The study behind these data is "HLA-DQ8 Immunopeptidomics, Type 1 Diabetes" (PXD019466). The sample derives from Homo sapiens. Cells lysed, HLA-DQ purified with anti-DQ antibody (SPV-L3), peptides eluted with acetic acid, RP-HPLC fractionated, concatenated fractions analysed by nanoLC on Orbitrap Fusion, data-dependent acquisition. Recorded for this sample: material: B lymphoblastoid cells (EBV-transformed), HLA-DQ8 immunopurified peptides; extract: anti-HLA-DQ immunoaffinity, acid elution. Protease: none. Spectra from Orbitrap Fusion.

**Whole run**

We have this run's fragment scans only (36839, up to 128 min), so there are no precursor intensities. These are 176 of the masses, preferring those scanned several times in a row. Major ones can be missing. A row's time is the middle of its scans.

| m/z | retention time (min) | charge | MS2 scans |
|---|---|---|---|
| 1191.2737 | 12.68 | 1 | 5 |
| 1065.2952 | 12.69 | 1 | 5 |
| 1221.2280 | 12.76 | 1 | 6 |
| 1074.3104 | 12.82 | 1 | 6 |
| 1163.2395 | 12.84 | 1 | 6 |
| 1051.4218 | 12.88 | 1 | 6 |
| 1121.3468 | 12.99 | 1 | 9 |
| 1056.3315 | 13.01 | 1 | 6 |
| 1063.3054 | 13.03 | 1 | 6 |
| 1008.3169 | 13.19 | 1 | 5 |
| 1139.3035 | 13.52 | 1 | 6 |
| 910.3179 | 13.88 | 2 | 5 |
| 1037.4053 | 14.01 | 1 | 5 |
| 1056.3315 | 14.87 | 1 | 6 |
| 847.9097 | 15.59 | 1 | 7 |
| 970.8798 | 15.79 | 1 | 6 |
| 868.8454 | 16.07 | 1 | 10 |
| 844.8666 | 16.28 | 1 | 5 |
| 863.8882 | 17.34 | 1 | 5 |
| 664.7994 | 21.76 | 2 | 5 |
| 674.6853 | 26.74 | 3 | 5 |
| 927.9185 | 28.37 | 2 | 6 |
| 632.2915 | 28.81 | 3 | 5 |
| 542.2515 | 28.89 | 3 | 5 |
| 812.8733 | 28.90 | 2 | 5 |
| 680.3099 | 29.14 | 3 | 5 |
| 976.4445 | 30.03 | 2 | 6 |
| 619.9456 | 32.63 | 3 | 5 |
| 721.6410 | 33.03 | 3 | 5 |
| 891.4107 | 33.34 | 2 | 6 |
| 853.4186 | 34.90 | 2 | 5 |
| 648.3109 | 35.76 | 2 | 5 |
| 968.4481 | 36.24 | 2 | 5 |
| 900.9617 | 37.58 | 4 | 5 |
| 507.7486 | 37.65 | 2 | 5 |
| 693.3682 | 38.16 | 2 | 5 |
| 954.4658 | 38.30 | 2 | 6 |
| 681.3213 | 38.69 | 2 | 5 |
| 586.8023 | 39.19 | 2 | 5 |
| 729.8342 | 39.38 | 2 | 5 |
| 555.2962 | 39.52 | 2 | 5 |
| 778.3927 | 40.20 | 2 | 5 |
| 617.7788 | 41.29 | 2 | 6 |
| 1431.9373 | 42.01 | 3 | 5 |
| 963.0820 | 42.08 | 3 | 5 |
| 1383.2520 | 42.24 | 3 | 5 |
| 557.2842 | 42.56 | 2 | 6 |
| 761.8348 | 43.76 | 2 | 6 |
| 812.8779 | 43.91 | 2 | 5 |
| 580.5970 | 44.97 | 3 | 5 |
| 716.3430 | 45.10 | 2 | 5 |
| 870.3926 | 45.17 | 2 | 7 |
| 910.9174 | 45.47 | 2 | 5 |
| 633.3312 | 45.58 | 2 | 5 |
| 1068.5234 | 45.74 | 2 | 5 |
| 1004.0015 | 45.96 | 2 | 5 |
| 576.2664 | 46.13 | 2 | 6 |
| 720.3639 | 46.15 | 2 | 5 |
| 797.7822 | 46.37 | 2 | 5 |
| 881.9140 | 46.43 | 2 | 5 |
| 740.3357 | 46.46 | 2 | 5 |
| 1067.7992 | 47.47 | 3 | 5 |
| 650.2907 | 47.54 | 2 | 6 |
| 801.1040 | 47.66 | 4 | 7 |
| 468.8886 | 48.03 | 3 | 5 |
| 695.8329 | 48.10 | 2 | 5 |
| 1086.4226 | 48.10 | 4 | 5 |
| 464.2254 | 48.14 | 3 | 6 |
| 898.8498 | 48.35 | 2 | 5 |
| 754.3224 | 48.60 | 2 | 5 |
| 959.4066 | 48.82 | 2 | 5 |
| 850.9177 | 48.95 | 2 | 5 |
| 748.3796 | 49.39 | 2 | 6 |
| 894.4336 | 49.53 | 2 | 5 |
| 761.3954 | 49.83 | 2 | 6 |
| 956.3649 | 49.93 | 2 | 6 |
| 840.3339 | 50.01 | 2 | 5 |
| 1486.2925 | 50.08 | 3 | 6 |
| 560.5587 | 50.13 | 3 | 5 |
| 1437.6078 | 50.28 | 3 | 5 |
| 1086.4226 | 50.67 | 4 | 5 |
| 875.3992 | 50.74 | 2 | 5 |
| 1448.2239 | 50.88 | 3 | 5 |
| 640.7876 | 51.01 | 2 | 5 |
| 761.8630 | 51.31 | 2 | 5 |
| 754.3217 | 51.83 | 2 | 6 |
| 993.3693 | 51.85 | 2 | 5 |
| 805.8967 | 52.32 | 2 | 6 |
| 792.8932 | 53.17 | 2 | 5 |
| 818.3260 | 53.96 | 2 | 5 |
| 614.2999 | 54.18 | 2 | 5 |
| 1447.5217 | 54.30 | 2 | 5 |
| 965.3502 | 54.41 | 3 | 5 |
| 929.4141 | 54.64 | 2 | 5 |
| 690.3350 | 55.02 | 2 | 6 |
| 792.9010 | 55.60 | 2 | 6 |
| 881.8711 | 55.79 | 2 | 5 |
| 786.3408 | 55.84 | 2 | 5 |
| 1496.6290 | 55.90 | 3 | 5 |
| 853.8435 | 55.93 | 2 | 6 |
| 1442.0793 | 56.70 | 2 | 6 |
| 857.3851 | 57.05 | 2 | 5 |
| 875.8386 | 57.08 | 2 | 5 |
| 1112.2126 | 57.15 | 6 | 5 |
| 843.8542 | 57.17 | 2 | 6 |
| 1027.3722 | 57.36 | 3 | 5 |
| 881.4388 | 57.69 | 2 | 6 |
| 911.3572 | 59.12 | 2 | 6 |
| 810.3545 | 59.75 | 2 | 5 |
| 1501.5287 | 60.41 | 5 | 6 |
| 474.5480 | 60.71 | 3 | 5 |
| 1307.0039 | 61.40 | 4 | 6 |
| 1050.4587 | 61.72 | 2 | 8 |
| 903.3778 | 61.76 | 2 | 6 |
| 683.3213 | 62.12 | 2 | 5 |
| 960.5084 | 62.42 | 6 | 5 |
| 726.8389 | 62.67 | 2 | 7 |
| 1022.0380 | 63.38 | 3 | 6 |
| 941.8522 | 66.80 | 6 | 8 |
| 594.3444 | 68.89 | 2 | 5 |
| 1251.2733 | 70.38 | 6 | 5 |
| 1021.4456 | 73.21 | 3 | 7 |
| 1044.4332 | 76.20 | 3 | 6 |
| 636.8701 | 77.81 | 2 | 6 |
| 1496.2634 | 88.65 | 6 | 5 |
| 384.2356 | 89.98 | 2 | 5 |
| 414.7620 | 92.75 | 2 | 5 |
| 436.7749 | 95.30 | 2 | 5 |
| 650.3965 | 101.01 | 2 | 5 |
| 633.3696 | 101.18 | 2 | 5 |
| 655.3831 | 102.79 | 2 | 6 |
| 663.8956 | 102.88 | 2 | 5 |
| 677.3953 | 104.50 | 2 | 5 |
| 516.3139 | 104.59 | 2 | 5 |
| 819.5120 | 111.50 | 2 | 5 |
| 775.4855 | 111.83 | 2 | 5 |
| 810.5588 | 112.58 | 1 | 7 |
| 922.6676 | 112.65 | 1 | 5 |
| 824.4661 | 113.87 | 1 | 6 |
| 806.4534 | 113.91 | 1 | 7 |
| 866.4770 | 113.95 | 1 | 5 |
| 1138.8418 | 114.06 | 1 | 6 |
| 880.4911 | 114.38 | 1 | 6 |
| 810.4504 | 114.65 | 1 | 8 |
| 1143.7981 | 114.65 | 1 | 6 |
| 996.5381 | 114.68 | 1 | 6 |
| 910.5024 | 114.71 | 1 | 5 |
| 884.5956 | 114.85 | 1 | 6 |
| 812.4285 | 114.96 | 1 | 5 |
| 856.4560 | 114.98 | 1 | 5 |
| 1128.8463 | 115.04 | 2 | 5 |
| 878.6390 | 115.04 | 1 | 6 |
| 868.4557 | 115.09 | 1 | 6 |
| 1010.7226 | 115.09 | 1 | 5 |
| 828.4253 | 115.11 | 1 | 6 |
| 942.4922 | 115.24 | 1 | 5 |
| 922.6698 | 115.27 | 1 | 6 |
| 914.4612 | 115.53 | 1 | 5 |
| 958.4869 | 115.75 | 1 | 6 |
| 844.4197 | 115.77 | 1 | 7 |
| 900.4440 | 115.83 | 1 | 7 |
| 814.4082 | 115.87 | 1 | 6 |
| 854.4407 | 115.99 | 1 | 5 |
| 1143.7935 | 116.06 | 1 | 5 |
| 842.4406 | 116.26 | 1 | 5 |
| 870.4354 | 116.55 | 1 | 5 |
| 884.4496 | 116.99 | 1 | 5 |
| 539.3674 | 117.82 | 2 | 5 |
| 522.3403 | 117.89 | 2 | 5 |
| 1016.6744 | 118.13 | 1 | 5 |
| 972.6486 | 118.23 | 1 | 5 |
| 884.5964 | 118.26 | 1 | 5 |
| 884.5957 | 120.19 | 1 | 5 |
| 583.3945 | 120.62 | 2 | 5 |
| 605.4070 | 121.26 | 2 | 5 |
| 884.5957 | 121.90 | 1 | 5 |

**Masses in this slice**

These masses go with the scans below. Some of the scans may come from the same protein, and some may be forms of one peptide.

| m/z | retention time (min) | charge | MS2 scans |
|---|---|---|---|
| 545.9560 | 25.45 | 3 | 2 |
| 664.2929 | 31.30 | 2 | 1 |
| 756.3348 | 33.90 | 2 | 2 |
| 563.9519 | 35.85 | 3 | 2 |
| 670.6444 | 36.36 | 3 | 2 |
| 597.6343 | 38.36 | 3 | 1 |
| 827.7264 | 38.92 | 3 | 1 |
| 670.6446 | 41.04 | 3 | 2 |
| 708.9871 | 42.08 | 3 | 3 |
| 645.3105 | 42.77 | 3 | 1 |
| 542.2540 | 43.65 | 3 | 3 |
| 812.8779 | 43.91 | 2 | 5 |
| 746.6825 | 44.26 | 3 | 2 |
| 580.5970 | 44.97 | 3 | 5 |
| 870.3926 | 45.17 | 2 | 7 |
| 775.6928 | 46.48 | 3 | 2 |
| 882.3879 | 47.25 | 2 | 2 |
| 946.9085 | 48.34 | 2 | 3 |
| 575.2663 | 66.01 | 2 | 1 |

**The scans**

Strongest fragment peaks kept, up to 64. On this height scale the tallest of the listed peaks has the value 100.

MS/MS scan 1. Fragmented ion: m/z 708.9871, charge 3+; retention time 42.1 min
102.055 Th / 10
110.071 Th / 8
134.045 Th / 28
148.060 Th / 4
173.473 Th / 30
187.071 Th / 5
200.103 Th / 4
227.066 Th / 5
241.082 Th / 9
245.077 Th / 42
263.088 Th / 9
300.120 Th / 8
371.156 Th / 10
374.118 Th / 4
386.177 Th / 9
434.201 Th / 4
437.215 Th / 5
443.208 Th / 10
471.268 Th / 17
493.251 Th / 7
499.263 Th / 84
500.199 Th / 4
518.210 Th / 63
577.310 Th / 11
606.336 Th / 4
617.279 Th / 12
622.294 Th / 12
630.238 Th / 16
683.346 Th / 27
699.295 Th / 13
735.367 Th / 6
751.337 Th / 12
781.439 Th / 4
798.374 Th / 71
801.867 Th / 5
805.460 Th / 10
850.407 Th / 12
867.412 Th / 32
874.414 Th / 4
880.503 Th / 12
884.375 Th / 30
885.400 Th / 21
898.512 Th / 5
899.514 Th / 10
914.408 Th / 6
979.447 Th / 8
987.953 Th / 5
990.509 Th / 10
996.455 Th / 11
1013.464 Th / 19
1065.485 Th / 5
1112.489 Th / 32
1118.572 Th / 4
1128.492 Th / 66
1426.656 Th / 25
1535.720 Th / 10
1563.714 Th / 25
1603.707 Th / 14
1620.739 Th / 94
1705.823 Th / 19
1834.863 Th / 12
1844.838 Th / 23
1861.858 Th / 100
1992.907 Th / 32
Identified fragments:
| m/z | ion |
|---|---|
| 134.045 | y1 |
| 263.088 | y2 |
| 699.295 | y6 |
| 884.375 | y8 |
| 1112.489 | y10 |
| 386.177 | b3 |
| 499.263 | b4 |
| 683.346 | b6 |
| 798.374 | b7 |
| 885.400 | b8 |
| 443.208 | b8^2+ |
| 1013.464 | b9 |
| 1128.492 | b10 |
| 1426.656 | b13 |
| 1563.714 | b14 |
| 1620.739 | b15 |
| 867.412 | b16^2+ |
| 996.455 | b18^2+ |
| 245.077 | y2-H2O |
| 374.118 | y3-H2O |
| 979.447 | y9-H2O |
| 1992.907 | y18-NH3 |
| 434.201 | b8-H2O^2+ |
| 1603.707 | b15-NH3 |
| 801.867 | b15-H2O^2+ |
| 1844.838 | b17-H2O |
| 471.268 | a4 |
| 1535.720 | a14 |
| 300.120 | int PSD |
| 437.215 | int HGLE |
| 630.238 | int PSDSQD |
| 102.055 | imm E |
| 110.071 | imm H |
Peptide: DRNLPSDSQDLGQHGLEED, 99%

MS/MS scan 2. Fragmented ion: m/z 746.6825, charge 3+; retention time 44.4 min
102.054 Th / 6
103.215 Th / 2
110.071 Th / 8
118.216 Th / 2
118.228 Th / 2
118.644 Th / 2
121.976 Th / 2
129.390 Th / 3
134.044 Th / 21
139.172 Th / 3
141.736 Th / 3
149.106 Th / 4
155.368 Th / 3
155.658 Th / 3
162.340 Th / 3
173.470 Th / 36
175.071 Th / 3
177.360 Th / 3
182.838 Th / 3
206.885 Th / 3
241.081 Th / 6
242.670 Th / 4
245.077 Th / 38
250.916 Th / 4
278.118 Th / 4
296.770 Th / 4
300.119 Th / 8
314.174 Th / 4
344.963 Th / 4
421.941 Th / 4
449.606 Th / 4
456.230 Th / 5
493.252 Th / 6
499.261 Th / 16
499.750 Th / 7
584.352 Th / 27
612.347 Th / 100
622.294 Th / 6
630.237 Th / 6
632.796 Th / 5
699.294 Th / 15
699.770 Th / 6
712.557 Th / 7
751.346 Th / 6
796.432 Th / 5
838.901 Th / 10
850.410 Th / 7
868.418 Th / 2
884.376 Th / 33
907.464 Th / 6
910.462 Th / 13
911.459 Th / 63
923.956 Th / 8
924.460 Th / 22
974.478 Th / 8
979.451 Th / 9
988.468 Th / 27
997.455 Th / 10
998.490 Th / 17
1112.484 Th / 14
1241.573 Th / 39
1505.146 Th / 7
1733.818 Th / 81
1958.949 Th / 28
Compared with scan 1, the neutral mass is about 113.09 Da heavier. Shared peaks include scan 1's y1, y6, y8 and y10. Shifted by that mass: that scan's b3 to 499.261 (b4 here), b4 to 612.347 (b5 here), b6 to 796.432 (b7 here), b7 to 911.459 (b8 here), b8 to 998.490 (b9 here).
Identified fragments:
| m/z | ion |
|---|---|
| 134.044 | y1 |
| 699.294 | y6 |
| 884.376 | y8 |
| 997.455 | y9 |
| 1112.484 | y10 |
| 499.261 | b4 |
| 612.347 | b5 |
| 796.432 | b7 |
| 911.459 | b8 |
| 456.230 | b8^2+ |
| 998.490 | b9 |
| 499.750 | b9^2+ |
| 1241.573 | b11 |
| 838.901 | b15^2+ |
| 1733.818 | b16 |
| 923.956 | b17^2+ |
| 988.468 | b18^2+ |
| 245.077 | y2-H2O |
| 979.451 | y9-H2O |
| 584.352 | a5 |
| 300.119 | int PSD |
| 630.237 | int PSDSQD |
| 102.054 | imm E |
| 110.071 | imm H |
Peptide: LDRNLPSDSQDLGQHGLEED, 99%

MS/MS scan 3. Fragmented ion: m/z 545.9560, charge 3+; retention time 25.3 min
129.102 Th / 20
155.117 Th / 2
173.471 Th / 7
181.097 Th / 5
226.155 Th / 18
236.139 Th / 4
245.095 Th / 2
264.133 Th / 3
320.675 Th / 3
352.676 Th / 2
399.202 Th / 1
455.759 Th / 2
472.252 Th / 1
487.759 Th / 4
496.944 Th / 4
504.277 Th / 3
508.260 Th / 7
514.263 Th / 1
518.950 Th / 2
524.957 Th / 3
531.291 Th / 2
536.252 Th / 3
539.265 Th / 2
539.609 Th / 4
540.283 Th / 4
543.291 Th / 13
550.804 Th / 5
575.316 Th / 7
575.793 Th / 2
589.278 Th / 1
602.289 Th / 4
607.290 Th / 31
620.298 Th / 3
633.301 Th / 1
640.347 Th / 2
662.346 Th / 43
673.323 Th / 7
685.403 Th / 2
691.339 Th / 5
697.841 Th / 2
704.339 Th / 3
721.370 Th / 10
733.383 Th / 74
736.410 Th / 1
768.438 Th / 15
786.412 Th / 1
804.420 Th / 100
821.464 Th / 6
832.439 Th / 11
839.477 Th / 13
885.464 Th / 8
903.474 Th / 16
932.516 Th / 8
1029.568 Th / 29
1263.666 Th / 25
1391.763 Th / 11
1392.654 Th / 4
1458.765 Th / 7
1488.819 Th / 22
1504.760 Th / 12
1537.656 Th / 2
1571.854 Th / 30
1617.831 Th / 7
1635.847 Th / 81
Identified fragments:
| m/z | ion |
|---|---|
| 504.277 | y4 |
| 575.316 | y5 |
| 662.346 | y6 |
| 733.383 | y7 |
| 804.420 | y8 |
| 932.516 | y9 |
| 1029.568 | y10 |
| 550.804 | y11^2+ |
| 1263.666 | y12 |
| 1391.763 | y13 |
| 1488.819 | y14 |
| 496.944 | y14^3+ |
| 245.095 | b2 |
| 536.252 | b4 |
| 607.290 | b5 |
| 704.339 | b6 |
| 352.676 | b6^2+ |
| 832.439 | b7 |
| 903.474 | b8 |
| 487.759 | b9^2+ |
| 1504.760 | b14 |
| 786.412 | y8-H2O |
| 181.097 | b2-CH4SO |
| 472.252 | b4-CH4SO |
| 543.291 | b5-CH4SO |
| 589.278 | b5-H2O |
| 640.347 | b6-CH4SO |
| 768.438 | b7-CH4SO |
| 839.477 | b8-CH4SO |
| 885.464 | b8-H2O |
| 508.260 | a4 |
| 540.283 | prec-NH3^3+ |
| 1635.847 | prec |
| 226.155 | int PK |
| 685.403 | int PKYAPK |
Peptide: M[Oxidation]PKYAPKAASARTDL, 99%

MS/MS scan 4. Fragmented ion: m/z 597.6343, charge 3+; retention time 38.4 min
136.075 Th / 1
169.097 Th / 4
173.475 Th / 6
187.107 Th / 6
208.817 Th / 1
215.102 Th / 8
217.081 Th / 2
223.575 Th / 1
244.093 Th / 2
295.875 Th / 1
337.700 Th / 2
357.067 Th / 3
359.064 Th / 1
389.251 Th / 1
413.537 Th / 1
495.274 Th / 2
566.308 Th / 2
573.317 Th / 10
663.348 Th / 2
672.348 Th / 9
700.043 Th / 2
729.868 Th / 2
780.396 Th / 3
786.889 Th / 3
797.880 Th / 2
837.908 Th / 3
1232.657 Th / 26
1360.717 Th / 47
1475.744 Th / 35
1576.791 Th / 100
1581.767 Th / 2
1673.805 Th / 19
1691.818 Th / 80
Identified fragments:
| m/z | ion |
|---|---|
| 389.251 | y3 |
| 337.700 | y5^2+ |
| 495.274 | y8^2+ |
| 573.317 | y10^2+ |
| 1232.657 | y11 |
| 1360.717 | y12 |
| 1475.744 | y13 |
| 1576.791 | y14 |
| 1691.818 | y15 |
| 215.102 | b2 |
| 672.348 | y12-NH3^2+ |
| 729.868 | y13-NH3^2+ |
| 1673.805 | y15-H2O |
| 187.107 | a2 |
| 217.081 | int DT |
| 244.093 | int DQ |
Peptide: VDTDQSGVLSDREIRT, 99%

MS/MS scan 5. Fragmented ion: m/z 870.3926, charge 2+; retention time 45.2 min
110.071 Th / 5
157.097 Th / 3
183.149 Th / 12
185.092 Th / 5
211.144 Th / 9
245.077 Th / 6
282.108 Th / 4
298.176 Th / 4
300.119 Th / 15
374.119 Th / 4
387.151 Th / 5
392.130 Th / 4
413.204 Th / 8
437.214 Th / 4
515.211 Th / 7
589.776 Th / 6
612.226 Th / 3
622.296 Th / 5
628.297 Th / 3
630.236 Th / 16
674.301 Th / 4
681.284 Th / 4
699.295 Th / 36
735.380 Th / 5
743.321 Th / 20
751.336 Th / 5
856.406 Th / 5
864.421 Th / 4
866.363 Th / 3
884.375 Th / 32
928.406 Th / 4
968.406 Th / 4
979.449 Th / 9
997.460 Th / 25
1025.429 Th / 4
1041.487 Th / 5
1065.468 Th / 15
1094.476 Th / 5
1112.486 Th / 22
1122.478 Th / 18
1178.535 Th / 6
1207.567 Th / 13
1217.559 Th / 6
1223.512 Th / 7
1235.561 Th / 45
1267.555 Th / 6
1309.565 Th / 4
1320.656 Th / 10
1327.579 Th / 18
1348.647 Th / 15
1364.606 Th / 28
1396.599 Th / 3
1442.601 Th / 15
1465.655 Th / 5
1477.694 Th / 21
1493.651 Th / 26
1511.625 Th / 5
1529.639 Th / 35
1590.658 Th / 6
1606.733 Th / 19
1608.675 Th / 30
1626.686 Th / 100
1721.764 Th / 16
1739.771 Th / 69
Relative to scan 1, the neutral mass is about 385.17 Da lighter. The peaks in common include scan 1's y6, y8 and y10. Moved by the same mass: scan 1's b6 to 298.176 (b3 here), b7 to 413.204 (b4 here), b9 to 628.297 (b6 here), b10 to 743.321 (b7 here), b13 to 1041.487 (b10 here).
Identified fragments:
| m/z | ion |
|---|---|
| 392.130 | y3 |
| 699.295 | y6 |
| 884.375 | y8 |
| 997.460 | y9 |
| 1112.486 | y10 |
| 1327.579 | y12 |
| 1442.601 | y13 |
| 1529.639 | y14 |
| 1626.686 | y15 |
| 211.144 | b2 |
| 298.176 | b3 |
| 413.204 | b4 |
| 628.297 | b6 |
| 743.321 | b7 |
| 856.406 | b8 |
| 1041.487 | b10 |
| 1178.535 | b11 |
| 589.776 | b11^2+ |
| 1235.561 | b12 |
| 1348.647 | b13 |
| 1477.694 | b14 |
| 1606.733 | b15 |
| 245.077 | y2-H2O |
| 374.119 | y3-H2O |
| 681.284 | y6-H2O |
| 866.363 | y8-H2O |
| 979.449 | y9-H2O |
| 1094.476 | y10-H2O |
| 1223.512 | y11-NH3 |
| 1309.565 | y12-H2O |
| 1511.625 | y14-H2O |
| 1608.675 | y15-H2O |
| 1217.559 | b12-H2O |
| 183.149 | a2 |
| 1207.567 | a12 |
| 1320.656 | a13 |
| 1739.771 | prec |
| 157.097 | int PS-CO |
| 185.092 | int PS |
| 282.108 | int PSD-H2O |
| 300.119 | int PSD |
| 387.151 | int PSDS |
| 437.214 | int HGLE |
| 515.211 | int PSDSQ |
| 630.236 | int PSDSQD |
| 110.071 | imm H |
Peptide: LPSDSQDLGQHGLEED, 99%

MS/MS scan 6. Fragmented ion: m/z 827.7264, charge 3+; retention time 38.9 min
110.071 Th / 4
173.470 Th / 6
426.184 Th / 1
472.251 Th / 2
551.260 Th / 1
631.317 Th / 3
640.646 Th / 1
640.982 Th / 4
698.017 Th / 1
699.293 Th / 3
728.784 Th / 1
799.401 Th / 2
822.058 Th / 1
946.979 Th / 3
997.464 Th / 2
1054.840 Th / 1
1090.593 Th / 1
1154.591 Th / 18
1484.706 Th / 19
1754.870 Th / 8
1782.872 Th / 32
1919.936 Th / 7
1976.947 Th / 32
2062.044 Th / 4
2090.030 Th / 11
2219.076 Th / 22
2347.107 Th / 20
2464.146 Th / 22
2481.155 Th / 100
Compared with scan 2, this peptide measures about 243.13 Da heavier. Shared peaks include that scan's y6 and y9. Shifted by that mass: that scan's b8 to 1154.591 (b10 here), b11 to 1484.706 (b13 here), b16 to 1976.947 (b18 here).
Identified fragments:
| m/z | ion |
|---|---|
| 699.293 | y6 |
| 997.464 | y9 |
| 472.251 | b4 |
| 1154.591 | b10 |
| 1484.706 | b13 |
| 799.401 | b14^2+ |
| 1782.872 | b16 |
| 1919.936 | b17 |
| 1976.947 | b18 |
| 2090.030 | b19 |
| 2219.076 | b20 |
| 1754.870 | a16 |
| 2062.044 | a19 |
| 822.058 | prec-NH3^3+ |
| 2481.155 | prec |
| 110.071 | imm H |
Peptide: RSLDRNLPSDSQDLGQHGLEED, 90%

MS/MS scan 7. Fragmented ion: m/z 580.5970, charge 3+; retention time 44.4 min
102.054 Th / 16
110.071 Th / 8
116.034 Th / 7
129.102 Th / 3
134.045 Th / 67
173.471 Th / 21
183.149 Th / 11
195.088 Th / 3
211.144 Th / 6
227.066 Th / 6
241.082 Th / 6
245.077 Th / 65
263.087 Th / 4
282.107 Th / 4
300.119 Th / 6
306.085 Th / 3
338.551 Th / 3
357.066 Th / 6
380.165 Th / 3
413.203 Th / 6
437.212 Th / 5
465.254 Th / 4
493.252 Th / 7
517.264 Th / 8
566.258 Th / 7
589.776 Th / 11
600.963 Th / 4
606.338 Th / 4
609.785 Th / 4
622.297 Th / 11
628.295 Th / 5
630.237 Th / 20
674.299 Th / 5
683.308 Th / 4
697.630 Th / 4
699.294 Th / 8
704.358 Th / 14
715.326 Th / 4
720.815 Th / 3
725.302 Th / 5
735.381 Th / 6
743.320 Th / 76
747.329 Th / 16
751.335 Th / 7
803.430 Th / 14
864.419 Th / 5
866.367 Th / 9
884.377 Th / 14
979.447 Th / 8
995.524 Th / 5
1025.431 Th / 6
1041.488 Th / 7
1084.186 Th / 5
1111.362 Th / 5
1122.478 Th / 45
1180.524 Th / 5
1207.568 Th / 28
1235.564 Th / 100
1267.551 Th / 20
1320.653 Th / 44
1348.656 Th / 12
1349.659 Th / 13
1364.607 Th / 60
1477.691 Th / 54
Same neutral mass as scan 5, in a different charge state. The peaks in common include that scan's b7, b10, b11^2+, b12, b13, b14, y6 and y8.
Identified fragments:
| m/z | ion |
|---|---|
| 134.045 | y1 |
| 263.087 | y2 |
| 699.294 | y6 |
| 884.377 | y8 |
| 211.144 | b2 |
| 413.203 | b4 |
| 628.295 | b6 |
| 743.320 | b7 |
| 1041.488 | b10 |
| 589.776 | b11^2+ |
| 1235.564 | b12 |
| 1348.656 | b13 |
| 1477.691 | b14 |
| 116.034 | y1-H2O |
| 245.077 | y2-H2O |
| 866.367 | y8-H2O |
| 979.447 | y9-H2O |
| 183.149 | a2 |
| 715.326 | a7 |
| 1207.568 | a12 |
| 1320.653 | a13 |
| 195.088 | int HG |
| 282.107 | int PSD-H2O |
| 300.119 | int PSD |
| 380.165 | int GQHG |
| 437.212 | int HGLE |
| 630.237 | int PSDSQD |
| 102.054 | imm E |
| 110.071 | imm H |
| 1349.659 | b13 isotope |
Peptide: LPSDSQDLGQHGLEED, 99%

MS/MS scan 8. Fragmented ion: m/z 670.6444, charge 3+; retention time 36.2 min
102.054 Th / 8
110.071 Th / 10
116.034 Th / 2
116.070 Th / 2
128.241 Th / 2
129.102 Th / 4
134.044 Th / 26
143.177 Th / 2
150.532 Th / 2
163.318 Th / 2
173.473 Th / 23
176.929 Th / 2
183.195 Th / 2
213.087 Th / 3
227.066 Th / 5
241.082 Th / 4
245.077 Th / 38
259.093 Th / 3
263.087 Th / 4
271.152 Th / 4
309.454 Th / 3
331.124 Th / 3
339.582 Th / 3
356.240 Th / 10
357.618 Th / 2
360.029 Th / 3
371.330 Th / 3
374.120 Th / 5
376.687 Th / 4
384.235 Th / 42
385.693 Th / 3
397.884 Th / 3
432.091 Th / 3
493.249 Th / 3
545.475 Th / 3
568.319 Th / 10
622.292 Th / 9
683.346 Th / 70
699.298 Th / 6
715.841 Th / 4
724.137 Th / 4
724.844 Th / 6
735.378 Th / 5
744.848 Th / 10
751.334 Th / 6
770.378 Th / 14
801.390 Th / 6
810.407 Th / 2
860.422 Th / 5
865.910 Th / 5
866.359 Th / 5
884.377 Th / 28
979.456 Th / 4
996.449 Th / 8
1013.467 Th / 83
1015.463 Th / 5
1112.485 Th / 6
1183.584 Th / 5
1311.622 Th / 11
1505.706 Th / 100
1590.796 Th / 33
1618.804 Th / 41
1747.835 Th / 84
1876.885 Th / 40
Against scan 1, this peptide measures about 115.03 Da lighter. The peaks in common include that scan's y1, y2, y6, y8 and y10. Moved by the same mass: that scan's b3 to 271.152 (b2 here), b4 to 384.235 (b3 here), b6 to 568.319 (b5 here), b7 to 683.346 (b6 here), b8 to 770.378 (b7 here).
Identified fragments:
| m/z | ion |
|---|---|
| 134.044 | y1 |
| 263.087 | y2 |
| 699.298 | y6 |
| 884.377 | y8 |
| 1112.485 | y10 |
| 271.152 | b2 |
| 384.235 | b3 |
| 568.319 | b5 |
| 683.346 | b6 |
| 770.378 | b7 |
| 385.693 | b7^2+ |
| 1013.467 | b9 |
| 1183.584 | b11 |
| 1311.622 | b12 |
| 724.844 | b13^2+ |
| 1505.706 | b14 |
| 1618.804 | b15 |
| 1747.835 | b16 |
| 1876.885 | b17 |
| 116.034 | y1-H2O |
| 245.077 | y2-H2O |
| 374.120 | y3-H2O |
| 866.359 | y8-H2O |
| 979.456 | y9-H2O |
| 376.687 | b7-H2O^2+ |
| 996.449 | b9-NH3 |
| 715.841 | b13-H2O^2+ |
| 744.848 | b14-NH3^2+ |
| 801.390 | b15-NH3^2+ |
| 865.910 | b16-NH3^2+ |
| 356.240 | a3 |
| 1590.796 | a15 |
| 241.082 | int EE-H2O |
| 259.093 | int EE |
| 331.124 | int DSQ |
| 102.054 | imm E |
| 110.071 | imm H |
Peptide: RNLPSDSQDLGQHGLEED, 99%

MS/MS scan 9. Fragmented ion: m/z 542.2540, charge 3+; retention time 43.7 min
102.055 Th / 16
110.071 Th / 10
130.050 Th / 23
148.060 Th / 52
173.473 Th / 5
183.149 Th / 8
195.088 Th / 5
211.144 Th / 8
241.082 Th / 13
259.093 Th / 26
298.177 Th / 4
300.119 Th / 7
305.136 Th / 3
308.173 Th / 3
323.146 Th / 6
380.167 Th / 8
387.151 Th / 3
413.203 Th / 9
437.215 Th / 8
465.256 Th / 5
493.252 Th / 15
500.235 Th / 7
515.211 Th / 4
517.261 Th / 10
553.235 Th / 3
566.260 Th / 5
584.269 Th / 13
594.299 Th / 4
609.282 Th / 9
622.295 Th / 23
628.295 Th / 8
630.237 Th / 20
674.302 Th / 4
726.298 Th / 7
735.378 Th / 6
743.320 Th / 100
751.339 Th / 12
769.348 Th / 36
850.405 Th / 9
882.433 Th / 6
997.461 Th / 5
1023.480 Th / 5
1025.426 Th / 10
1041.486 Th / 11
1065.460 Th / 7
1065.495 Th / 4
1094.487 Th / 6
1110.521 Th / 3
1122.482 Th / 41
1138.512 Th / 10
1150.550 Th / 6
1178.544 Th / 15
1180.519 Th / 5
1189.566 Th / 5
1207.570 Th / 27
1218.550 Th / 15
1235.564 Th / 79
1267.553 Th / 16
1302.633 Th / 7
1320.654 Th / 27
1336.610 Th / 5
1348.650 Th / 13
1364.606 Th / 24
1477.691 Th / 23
Relative to scan 7, this peptide measures about 115.03 Da lighter. Shared peaks include scan 7's b2, b4, b6, b7, b10, b12, b13 and b14. Moved by the same mass: that scan's y2 to 148.060 (y1 here), y6 to 584.269 (y5 here), y8 to 769.348 (y7 here).
Identified fragments:
| m/z | ion |
|---|---|
| 148.060 | y1 |
| 584.269 | y5 |
| 769.348 | y7 |
| 882.433 | y8 |
| 997.461 | y9 |
| 211.144 | b2 |
| 298.177 | b3 |
| 413.203 | b4 |
| 500.235 | b5 |
| 628.295 | b6 |
| 743.320 | b7 |
| 1041.486 | b10 |
| 1178.544 | b11 |
| 1235.564 | b12 |
| 1348.650 | b13 |
| 1477.691 | b14 |
| 130.050 | y1-H2O |
| 259.093 | y2-H2O |
| 566.260 | y5-H2O |
| 751.339 | y7-H2O |
| 726.298 | b7-NH3 |
| 1023.480 | b10-H2O |
| 1218.550 | b12-NH3 |
| 609.282 | b12-H2O^2+ |
| 183.149 | a2 |
| 1150.550 | a11 |
| 1207.570 | a12 |
| 1320.654 | a13 |
| 195.088 | int HG |
| 300.119 | int PSD |
| 308.173 | int HGL |
| 323.146 | int GQH |
| 380.167 | int GQHG |
| 387.151 | int PSDS |
| 437.215 | int HGLE |
| 515.211 | int PSDSQ |
| 630.237 | int PSDSQD |
| 102.055 | imm E |
| 110.071 | imm H |
Peptide: LPSDSQDLGQHGLEE, 99%

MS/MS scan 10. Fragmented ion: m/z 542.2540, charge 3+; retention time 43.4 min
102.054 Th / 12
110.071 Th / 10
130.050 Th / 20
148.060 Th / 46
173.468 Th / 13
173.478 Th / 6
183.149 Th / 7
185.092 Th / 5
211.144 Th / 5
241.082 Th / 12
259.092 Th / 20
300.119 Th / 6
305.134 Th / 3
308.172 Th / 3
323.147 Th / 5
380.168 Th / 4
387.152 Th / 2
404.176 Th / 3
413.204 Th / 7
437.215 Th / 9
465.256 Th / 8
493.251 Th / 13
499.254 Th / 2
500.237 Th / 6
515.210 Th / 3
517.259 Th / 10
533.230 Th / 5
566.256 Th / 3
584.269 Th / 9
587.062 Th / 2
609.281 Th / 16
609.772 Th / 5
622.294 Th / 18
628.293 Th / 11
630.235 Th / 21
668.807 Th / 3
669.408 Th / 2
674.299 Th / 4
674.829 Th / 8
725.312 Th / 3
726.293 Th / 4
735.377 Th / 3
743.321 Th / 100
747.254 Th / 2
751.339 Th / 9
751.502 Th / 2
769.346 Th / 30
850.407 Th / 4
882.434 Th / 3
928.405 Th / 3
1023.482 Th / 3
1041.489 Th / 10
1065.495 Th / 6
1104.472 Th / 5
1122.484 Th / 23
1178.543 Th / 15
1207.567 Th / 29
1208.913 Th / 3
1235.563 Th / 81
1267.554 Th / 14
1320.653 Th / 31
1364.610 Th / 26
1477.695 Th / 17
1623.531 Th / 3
The same precursor as scan 9 and at about the same time. The peaks in common include scan 9's b10, b11, b12, b14, y1, y5, y7 and y8.
Identified fragments:
| m/z | ion |
|---|---|
| 148.060 | y1 |
| 584.269 | y5 |
| 769.346 | y7 |
| 882.434 | y8 |
| 211.144 | b2 |
| 413.204 | b4 |
| 500.237 | b5 |
| 628.293 | b6 |
| 743.321 | b7 |
| 1041.489 | b10 |
| 1178.543 | b11 |
| 1235.563 | b12 |
| 674.829 | b13^2+ |
| 1477.695 | b14 |
| 130.050 | y1-H2O |
| 259.092 | y2-H2O |
| 566.256 | y5-H2O |
| 751.339 | y7-H2O |
| 725.312 | b7-H2O |
| 726.293 | b7-NH3 |
| 1023.482 | b10-H2O |
| 609.281 | b12-H2O^2+ |
| 609.772 | b12-NH3^2+ |
| 183.149 | a2 |
| 1207.567 | a12 |
| 185.092 | int PS |
| 300.119 | int PSD |
| 308.172 | int HGL |
| 323.147 | int GQH |
| 380.168 | int GQHG |
| 387.152 | int PSDS |
| 437.215 | int HGLE |
| 515.210 | int PSDSQ |
| 630.235 | int PSDSQD |
| 102.054 | imm E |
| 110.071 | imm H |
Peptide: LPSDSQDLGQHGLEE, 98%

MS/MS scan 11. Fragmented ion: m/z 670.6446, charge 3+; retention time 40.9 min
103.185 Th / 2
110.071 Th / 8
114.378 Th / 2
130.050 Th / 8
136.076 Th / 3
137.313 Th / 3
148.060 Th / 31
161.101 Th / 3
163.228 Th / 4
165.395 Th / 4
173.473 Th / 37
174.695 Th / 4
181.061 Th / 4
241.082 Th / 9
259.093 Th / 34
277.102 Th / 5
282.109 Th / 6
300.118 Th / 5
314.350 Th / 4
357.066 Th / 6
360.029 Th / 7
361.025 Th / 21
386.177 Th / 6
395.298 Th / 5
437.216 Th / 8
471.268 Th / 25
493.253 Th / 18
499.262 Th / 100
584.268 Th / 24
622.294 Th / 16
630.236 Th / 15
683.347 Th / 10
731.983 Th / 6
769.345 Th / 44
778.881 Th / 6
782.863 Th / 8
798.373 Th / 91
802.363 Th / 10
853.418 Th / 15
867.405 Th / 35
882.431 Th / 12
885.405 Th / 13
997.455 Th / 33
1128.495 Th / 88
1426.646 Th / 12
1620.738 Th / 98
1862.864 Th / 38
Against scan 1, this peptide measures about 115.03 Da lighter. The peaks in common include that scan's b4, b6, b7, b8, b10, b13, b15 and b16^2+. Shifted by that mass: that scan's y2 to 148.060 (y1 here), y6 to 584.268 (y5 here), y8 to 769.345 (y7 here), y10 to 997.455 (y9 here).
Identified fragments:
| m/z | ion |
|---|---|
| 148.060 | y1 |
| 277.102 | y2 |
| 584.268 | y5 |
| 769.345 | y7 |
| 882.431 | y8 |
| 997.455 | y9 |
| 386.177 | b3 |
| 499.262 | b4 |
| 683.347 | b6 |
| 798.373 | b7 |
| 885.405 | b8 |
| 1128.495 | b10 |
| 1426.646 | b13 |
| 1620.738 | b15 |
| 867.405 | b16^2+ |
| 1862.864 | b17 |
| 130.050 | y1-H2O |
| 259.093 | y2-H2O |
| 802.363 | b15-NH3^2+ |
| 471.268 | a4 |
| 282.109 | int PSD-H2O |
| 300.118 | int PSD |
| 437.216 | int HGLE |
| 630.236 | int PSDSQD |
| 110.071 | imm H |
Peptide: DRNLPSDSQDLGQHGLEE, 99%

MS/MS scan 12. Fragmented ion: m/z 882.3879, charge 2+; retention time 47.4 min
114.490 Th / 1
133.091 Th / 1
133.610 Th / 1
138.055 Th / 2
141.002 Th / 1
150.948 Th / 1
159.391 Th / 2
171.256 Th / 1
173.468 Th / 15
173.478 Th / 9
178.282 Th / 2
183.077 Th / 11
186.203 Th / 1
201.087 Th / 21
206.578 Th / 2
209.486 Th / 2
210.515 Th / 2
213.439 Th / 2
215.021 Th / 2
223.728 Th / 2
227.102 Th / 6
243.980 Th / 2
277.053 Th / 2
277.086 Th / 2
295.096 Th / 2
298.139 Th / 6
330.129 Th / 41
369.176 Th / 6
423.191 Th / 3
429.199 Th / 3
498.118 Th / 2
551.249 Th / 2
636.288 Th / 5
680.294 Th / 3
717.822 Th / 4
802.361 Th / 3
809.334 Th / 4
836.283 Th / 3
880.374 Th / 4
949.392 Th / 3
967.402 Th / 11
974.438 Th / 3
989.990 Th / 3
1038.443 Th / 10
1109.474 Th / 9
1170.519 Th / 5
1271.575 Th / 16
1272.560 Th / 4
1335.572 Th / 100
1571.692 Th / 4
Identified fragments:
| m/z | ion |
|---|---|
| 295.096 | y2 |
| 423.191 | y3 |
| 551.249 | y4 |
| 680.294 | y5 |
| 809.334 | y6 |
| 880.374 | y7 |
| 967.402 | y8 |
| 1038.443 | y9 |
| 1109.474 | y10 |
| 1335.572 | y12 |
| 717.822 | y13^2+ |
| 201.087 | b2 |
| 330.129 | b3 |
| 429.199 | b4 |
| 277.086 | y2-H2O |
| 949.392 | y8-H2O |
| 974.438 | y9-CH4SO |
| 1271.575 | y12-CH4SO |
| 183.077 | b2-H2O |
| 227.102 | int PE |
| 298.139 | int PEA |
| 369.176 | int PEAA |
Peptide: [Acetyl]-SAEVPEAASAEEQKEM[Oxidation], 99%

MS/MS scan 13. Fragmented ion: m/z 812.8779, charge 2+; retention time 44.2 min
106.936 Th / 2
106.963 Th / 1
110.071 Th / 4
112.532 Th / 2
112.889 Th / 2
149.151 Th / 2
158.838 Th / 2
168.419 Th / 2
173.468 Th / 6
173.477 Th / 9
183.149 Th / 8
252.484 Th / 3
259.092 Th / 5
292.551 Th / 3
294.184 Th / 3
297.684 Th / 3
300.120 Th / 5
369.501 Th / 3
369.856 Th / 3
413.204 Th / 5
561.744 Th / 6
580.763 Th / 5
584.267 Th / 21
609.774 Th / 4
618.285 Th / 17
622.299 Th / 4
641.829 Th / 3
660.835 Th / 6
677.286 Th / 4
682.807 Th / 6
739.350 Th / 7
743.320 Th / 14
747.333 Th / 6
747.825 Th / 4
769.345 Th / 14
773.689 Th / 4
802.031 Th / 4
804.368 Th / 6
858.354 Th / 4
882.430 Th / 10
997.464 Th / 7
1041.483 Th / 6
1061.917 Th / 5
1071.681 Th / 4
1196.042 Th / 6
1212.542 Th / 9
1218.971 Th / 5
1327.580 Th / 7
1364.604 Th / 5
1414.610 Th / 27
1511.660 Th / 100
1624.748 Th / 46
The same neutral mass as scan 9, in a different charge state. Shared peaks include that scan's b4, b7, b10, y5, y7, y8 and y9.
Identified fragments:
| m/z | ion |
|---|---|
| 584.267 | y5 |
| 769.345 | y7 |
| 882.430 | y8 |
| 997.464 | y9 |
| 1212.542 | y11 |
| 1327.580 | y12 |
| 1414.610 | y13 |
| 1511.660 | y14 |
| 413.204 | b4 |
| 743.320 | b7 |
| 1041.483 | b10 |
| 618.285 | b12^2+ |
| 739.350 | b14^2+ |
| 259.092 | y2-H2O |
| 747.333 | y14-H2O^2+ |
| 747.825 | y14-NH3^2+ |
| 580.763 | b11-H2O^2+ |
| 609.774 | b12-NH3^2+ |
| 183.149 | a2 |
| 804.368 | prec-NH3^2+ |
| 1624.748 | prec |
| 300.120 | int PSD |
| 110.071 | imm H |
Peptide: LPSDSQDLGQHGLEE, 99%

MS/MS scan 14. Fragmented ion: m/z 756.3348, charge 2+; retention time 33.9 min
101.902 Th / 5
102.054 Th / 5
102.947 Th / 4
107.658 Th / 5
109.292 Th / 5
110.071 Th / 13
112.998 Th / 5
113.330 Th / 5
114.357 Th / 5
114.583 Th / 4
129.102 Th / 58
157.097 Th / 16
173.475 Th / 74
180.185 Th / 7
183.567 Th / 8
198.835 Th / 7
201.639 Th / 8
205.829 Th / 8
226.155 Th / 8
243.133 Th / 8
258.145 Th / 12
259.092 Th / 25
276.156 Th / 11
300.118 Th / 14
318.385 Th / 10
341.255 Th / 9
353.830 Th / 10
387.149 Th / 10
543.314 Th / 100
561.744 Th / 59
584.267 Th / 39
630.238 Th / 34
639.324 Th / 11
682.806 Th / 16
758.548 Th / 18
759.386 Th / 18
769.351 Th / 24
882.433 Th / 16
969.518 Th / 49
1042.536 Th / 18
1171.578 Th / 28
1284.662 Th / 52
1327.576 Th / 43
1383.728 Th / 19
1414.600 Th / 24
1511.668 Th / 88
Compared with scan 9, this peptide measures about 113.09 Da lighter. Shared peaks include scan 9's y5, y7 and y8. Shifted by that mass: that scan's b4 to 300.118 (b3 here), b5 to 387.149 (b4 here), b7 to 630.238 (b6 here).
Identified fragments:
| m/z | ion |
|---|---|
| 584.267 | y5 |
| 769.351 | y7 |
| 882.433 | y8 |
| 1327.576 | y12 |
| 1414.600 | y13 |
| 300.118 | b3 |
| 387.149 | b4 |
| 630.238 | b6 |
| 561.744 | b11^2+ |
| 682.806 | b13^2+ |
| 259.092 | y2-H2O |
| 157.097 | a2 |
| 1511.668 | prec |
| 102.054 | imm E |
| 110.071 | imm H |
Peptide: PSDSQDLGQHGLEE, 99%

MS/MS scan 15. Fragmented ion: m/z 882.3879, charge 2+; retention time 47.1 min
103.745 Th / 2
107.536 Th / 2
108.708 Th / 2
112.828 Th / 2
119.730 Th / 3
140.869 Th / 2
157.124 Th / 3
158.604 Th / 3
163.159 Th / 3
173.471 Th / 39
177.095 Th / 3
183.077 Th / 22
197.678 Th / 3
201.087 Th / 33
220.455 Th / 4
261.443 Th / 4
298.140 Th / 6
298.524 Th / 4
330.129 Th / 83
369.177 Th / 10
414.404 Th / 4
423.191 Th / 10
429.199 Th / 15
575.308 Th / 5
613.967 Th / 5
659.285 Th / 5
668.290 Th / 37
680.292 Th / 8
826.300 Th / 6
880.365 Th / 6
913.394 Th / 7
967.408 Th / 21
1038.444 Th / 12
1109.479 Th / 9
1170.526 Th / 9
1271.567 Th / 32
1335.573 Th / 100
The same precursor as scan 12 and at about the same time. Recurring here: that scan's b4, y3, y5, y7, y8, y9, y10 and y12.
Identified fragments:
| m/z | ion |
|---|---|
| 423.191 | y3 |
| 680.292 | y5 |
| 880.365 | y7 |
| 967.408 | y8 |
| 1038.444 | y9 |
| 1109.479 | y10 |
| 1335.573 | y12 |
| 668.290 | y12^2+ |
| 201.087 | b2 |
| 330.129 | b3 |
| 429.199 | b4 |
| 1271.567 | y12-CH4SO |
| 659.285 | y12-H2O^2+ |
| 183.077 | b2-H2O |
| 298.140 | int PEA |
| 369.177 | int PEAA |
Peptide: [Acetyl]-SAEVPEAASAEEQKEM[Oxidation], 99%

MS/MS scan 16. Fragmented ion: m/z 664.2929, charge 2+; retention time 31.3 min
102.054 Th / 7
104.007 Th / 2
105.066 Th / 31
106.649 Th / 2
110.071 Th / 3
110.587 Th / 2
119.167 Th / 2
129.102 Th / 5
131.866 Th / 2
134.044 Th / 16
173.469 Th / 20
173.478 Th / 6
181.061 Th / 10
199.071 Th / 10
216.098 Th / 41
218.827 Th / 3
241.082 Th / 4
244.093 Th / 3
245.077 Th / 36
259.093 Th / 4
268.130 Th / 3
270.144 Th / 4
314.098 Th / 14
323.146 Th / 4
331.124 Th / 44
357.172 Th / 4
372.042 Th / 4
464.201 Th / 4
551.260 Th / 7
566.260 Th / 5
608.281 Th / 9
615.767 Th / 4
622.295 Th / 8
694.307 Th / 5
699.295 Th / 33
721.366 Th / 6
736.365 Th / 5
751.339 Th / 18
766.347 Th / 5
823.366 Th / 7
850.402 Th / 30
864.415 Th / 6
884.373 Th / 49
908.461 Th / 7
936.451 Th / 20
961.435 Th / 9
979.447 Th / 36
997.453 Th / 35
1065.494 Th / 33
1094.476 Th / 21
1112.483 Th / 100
Relative to scan 7, this peptide measures about 412.20 Da lighter. Recurring here: scan 7's y1, y6 and y8. Shifted by that mass: scan 7's b6 to 216.098 (b2 here), b7 to 331.124 (b3 here), b12 to 823.366 (b8 here), b13 to 936.451 (b9 here), b14 to 1065.494 (b10 here).
Identified fragments:
| m/z | ion |
|---|---|
| 134.044 | y1 |
| 699.295 | y6 |
| 884.373 | y8 |
| 997.453 | y9 |
| 1112.483 | y10 |
| 216.098 | b2 |
| 331.124 | b3 |
| 766.347 | b7 |
| 823.366 | b8 |
| 936.451 | b9 |
| 1065.494 | b10 |
| 245.077 | y2-H2O |
| 979.447 | y9-H2O |
| 1094.476 | y10-H2O |
| 199.071 | b2-NH3 |
| 314.098 | b3-NH3 |
| 908.461 | a9 |
| 241.082 | int EE-H2O |
| 244.093 | int QD |
| 259.093 | int EE |
| 323.146 | int GQH |
| 102.054 | imm E |
| 110.071 | imm H |
Peptide: SQDLGQHGLEED, 99%

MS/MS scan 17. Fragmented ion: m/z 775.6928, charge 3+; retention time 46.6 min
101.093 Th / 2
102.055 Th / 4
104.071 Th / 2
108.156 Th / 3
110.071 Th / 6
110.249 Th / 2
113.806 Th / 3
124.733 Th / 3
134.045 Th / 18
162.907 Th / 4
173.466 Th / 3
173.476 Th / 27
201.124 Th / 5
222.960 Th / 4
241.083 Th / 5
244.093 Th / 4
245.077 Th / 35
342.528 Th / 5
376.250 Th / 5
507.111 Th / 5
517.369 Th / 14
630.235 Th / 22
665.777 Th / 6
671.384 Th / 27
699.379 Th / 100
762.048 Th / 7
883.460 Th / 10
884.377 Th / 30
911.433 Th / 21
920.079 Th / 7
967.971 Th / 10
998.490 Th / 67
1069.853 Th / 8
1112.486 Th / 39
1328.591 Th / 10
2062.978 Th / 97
Compared with scan 2, the neutral mass is about 87.03 Da heavier. Shared peaks include that scan's y1, y8 and y10. Moved by the same mass: that scan's b5 to 699.379 (b6 here), b7 to 883.460 (b8 here), b8 to 998.490 (b9 here).
Identified fragments:
| m/z | ion |
|---|---|
| 134.045 | y1 |
| 884.377 | y8 |
| 1112.486 | y10 |
| 201.124 | b2 |
| 699.379 | b6 |
| 883.460 | b8 |
| 998.490 | b9 |
| 2062.978 | b19 |
| 245.077 | y2-H2O |
| 671.384 | a6 |
| 244.093 | int QD |
| 630.235 | int PSDSQD |
| 102.055 | imm E |
| 110.071 | imm H |
Peptide: SLDRNLPSDSQDLGQHGLEED, 90%

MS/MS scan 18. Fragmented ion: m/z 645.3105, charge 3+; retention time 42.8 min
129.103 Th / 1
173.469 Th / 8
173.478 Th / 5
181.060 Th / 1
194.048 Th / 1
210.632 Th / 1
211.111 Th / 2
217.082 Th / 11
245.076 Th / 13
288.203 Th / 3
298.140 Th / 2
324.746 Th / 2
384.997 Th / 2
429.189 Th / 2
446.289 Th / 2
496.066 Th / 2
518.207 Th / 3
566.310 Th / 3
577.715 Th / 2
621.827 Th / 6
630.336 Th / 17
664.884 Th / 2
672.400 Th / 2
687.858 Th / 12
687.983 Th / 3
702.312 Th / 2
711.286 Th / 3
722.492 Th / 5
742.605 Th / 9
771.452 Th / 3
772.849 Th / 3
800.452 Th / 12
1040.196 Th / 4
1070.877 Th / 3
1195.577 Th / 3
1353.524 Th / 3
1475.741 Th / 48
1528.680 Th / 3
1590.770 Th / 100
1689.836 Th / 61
Identified fragments:
| m/z | ion |
|---|---|
| 288.203 | y2 |
| 566.310 | y10^2+ |
| 630.336 | y11^2+ |
| 687.858 | y12^2+ |
| 1475.741 | y13 |
| 1590.770 | y14 |
| 1689.836 | y15 |
| 245.076 | b2 |
| 621.827 | y11-NH3^2+ |
| 217.082 | a2 |
Peptide: DEVDTDQSGVLSDREIR, 90%

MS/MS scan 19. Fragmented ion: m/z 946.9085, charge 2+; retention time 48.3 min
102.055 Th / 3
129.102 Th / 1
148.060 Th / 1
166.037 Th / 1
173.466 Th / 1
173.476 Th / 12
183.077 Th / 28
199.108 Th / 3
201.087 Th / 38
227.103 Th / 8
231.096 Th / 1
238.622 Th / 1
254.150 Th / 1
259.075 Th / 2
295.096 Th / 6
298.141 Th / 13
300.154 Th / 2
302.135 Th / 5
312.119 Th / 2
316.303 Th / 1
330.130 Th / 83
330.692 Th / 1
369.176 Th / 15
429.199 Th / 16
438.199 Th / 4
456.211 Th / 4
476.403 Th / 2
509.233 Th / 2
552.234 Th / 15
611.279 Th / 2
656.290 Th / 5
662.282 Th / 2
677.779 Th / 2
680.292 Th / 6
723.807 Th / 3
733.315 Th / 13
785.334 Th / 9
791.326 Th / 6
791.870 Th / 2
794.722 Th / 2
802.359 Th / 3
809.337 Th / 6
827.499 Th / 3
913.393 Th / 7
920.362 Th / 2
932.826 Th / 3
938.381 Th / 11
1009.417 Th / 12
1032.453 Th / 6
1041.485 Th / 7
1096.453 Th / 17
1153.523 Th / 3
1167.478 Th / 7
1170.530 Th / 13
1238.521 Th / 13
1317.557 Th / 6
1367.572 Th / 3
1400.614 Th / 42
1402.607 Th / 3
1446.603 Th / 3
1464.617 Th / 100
Compared with scan 12, the neutral mass is about 129.04 Da heavier. Recurring here: scan 12's b2, b3 and b4. Moved by the same mass: scan 12's y3 to 552.234 (y4 here), y4 to 680.292 (y5 here), y5 to 809.337 (y6 here), y6 to 938.381 (y7 here), y7 to 1009.417 (y8 here).
Identified fragments:
| m/z | ion |
|---|---|
| 148.060 | y1 |
| 295.096 | y2 |
| 552.234 | y4 |
| 680.292 | y5 |
| 809.337 | y6 |
| 938.381 | y7 |
| 1009.417 | y8 |
| 1096.453 | y9 |
| 1167.478 | y10 |
| 1238.521 | y11 |
| 1367.572 | y12 |
| 1464.617 | y13 |
| 201.087 | b2 |
| 330.130 | b3 |
| 429.199 | b4 |
| 231.096 | y2-CH4SO |
| 662.282 | y5-H2O |
| 791.326 | y6-H2O |
| 920.362 | y7-H2O |
| 1032.453 | y9-CH4SO |
| 1400.614 | y13-CH4SO |
| 1446.603 | y13-H2O |
| 723.807 | y13-H2O^2+ |
| 183.077 | b2-H2O |
| 312.119 | b3-H2O |
| 102.055 | a1 |
| 302.135 | a3 |
| 199.108 | int PE-CO |
| 227.103 | int PE |
| 298.141 | int PEA |
| 300.154 | int AEV |
| 369.176 | int PEAA |
| 456.211 | int PEAAS |
Peptide: [Acetyl]-SAEVPEAASAEEQKEM[Oxidation]E, 99%

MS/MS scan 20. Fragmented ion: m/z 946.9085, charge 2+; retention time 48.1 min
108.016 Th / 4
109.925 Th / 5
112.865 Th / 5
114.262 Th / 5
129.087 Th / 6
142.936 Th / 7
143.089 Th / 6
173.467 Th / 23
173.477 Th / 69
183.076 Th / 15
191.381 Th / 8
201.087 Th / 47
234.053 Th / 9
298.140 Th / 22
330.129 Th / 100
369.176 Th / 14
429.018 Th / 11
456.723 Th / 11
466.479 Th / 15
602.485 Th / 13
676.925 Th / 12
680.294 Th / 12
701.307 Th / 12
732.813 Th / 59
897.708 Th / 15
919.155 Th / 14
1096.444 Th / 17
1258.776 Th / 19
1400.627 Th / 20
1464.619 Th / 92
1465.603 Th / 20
Same precursor as scan 19 and at about the same time. Shared peaks include scan 19's b2, b3, y5, y9 and y13.
Identified fragments:
| m/z | ion |
|---|---|
| 680.294 | y5 |
| 1096.444 | y9 |
| 1464.619 | y13 |
| 732.813 | y13^2+ |
| 201.087 | b2 |
| 330.129 | b3 |
| 1400.627 | y13-CH4SO |
| 183.076 | b2-H2O |
| 298.140 | int PEA |
| 369.176 | int PEAA |
Peptide: [Acetyl]-SAEVPEAASAEEQKEM[Oxidation]E, 90%

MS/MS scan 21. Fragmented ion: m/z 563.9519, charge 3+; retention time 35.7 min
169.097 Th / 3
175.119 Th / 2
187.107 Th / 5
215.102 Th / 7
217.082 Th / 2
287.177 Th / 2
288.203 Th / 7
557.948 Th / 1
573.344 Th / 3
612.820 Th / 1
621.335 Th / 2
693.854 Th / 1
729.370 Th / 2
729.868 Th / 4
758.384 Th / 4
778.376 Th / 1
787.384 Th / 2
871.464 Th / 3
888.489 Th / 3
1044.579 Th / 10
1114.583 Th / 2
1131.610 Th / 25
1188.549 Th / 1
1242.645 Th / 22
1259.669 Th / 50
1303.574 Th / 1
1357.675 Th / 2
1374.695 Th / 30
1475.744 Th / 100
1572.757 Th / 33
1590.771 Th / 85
Relative to scan 4, this peptide measures about 101.05 Da lighter. Shared peaks include scan 4's b2. Shifted by that mass, divided by the ion's charge: scan 4's y3 to 288.203 (y2 here), y5^2+ to 287.177 (y4^2+ here), y11 to 1131.610 (y10 here), y12 to 1259.669 (y11 here), y13 to 1374.695 (y12 here).
Identified fragments:
| m/z | ion |
|---|---|
| 175.119 | y1 |
| 288.203 | y2 |
| 573.344 | y4 |
| 287.177 | y4^2+ |
| 888.489 | y7 |
| 1044.579 | y9 |
| 1131.610 | y10 |
| 1259.669 | y11 |
| 1374.695 | y12 |
| 1475.744 | y13 |
| 1590.771 | y14 |
| 215.102 | b2 |
| 758.384 | y6-NH3 |
| 871.464 | y7-NH3 |
| 1114.583 | y10-NH3 |
| 1242.645 | y11-NH3 |
| 621.335 | y11-H2O^2+ |
| 1357.675 | y12-NH3 |
| 729.370 | y13-H2O^2+ |
| 729.868 | y13-NH3^2+ |
| 1572.757 | y14-H2O |
| 187.107 | a2 |
| 557.948 | prec-H2O^3+ |
| 217.082 | int DT |
Peptide: VDTDQSGVLSDREIR, 99%

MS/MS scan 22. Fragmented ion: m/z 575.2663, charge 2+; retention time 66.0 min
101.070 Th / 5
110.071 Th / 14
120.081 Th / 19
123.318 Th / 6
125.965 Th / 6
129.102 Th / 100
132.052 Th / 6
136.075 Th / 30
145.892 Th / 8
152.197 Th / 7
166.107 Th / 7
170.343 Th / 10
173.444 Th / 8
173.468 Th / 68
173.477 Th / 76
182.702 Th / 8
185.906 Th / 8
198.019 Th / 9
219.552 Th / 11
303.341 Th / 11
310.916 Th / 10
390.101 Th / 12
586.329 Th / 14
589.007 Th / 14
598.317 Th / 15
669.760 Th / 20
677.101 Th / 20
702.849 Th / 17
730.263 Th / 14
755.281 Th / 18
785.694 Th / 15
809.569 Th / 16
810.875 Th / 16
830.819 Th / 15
Identified fragments: none made
Peptide: none found

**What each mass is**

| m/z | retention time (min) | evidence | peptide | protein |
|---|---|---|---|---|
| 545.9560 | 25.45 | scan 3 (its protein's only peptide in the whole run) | M[Oxidation]PKYAPKAASARTDL | MANF (rests on one peptide) |
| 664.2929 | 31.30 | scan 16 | SQDLGQHGLEED | SRGN |
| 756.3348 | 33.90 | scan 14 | PSDSQDLGQHGLEE | SRGN |
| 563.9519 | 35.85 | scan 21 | VDTDQSGVLSDREIR | GNPTAB |
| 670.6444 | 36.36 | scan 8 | RNLPSDSQDLGQHGLEED | SRGN |
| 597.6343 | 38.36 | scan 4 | VDTDQSGVLSDREIRT | GNPTAB |
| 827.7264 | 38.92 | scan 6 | RSLDRNLPSDSQDLGQHGLEED | SRGN |
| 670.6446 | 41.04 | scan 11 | DRNLPSDSQDLGQHGLEE | SRGN |
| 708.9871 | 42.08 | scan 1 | DRNLPSDSQDLGQHGLEED | SRGN |
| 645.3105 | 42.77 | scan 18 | DEVDTDQSGVLSDREIR | GNPTAB |
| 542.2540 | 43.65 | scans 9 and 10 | LPSDSQDLGQHGLEE | SRGN |
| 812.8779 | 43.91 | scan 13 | LPSDSQDLGQHGLEE | SRGN |
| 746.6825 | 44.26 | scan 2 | LDRNLPSDSQDLGQHGLEED | SRGN |
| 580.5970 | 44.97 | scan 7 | LPSDSQDLGQHGLEED | SRGN |
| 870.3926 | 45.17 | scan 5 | LPSDSQDLGQHGLEED | SRGN |
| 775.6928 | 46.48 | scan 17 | SLDRNLPSDSQDLGQHGLEED | SRGN |
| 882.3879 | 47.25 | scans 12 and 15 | [Acetyl]-SAEVPEAASAEEQKEM[Oxidation] | ARPP19 |
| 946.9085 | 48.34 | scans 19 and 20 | [Acetyl]-SAEVPEAASAEEQKEM[Oxidation]E | ARPP19 |
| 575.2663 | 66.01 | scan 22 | unlabelled | - |

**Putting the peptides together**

- Scans 1, 2, 5, 6, 7, 8, 9, 10, 11, 13, 14, 16 and 17: 10 peptides of Serglycin (SRGN, P10124). These scans cover residues 134-155 of its 158 residues.
- Scans 4, 18 and 21: 3 peptides of N-acetylglucosamine-1-phosphotransferase subunits alpha/beta (GNPTAB, Q3T906). These scans cover residues 1015-1032 of its 1256 residues.
- Scans 12, 15, 19 and 20: 2 peptides of cAMP-regulated phosphoprotein 19 (ARPP19, P56211). These scans cover residues 2-18 of its 112 residues.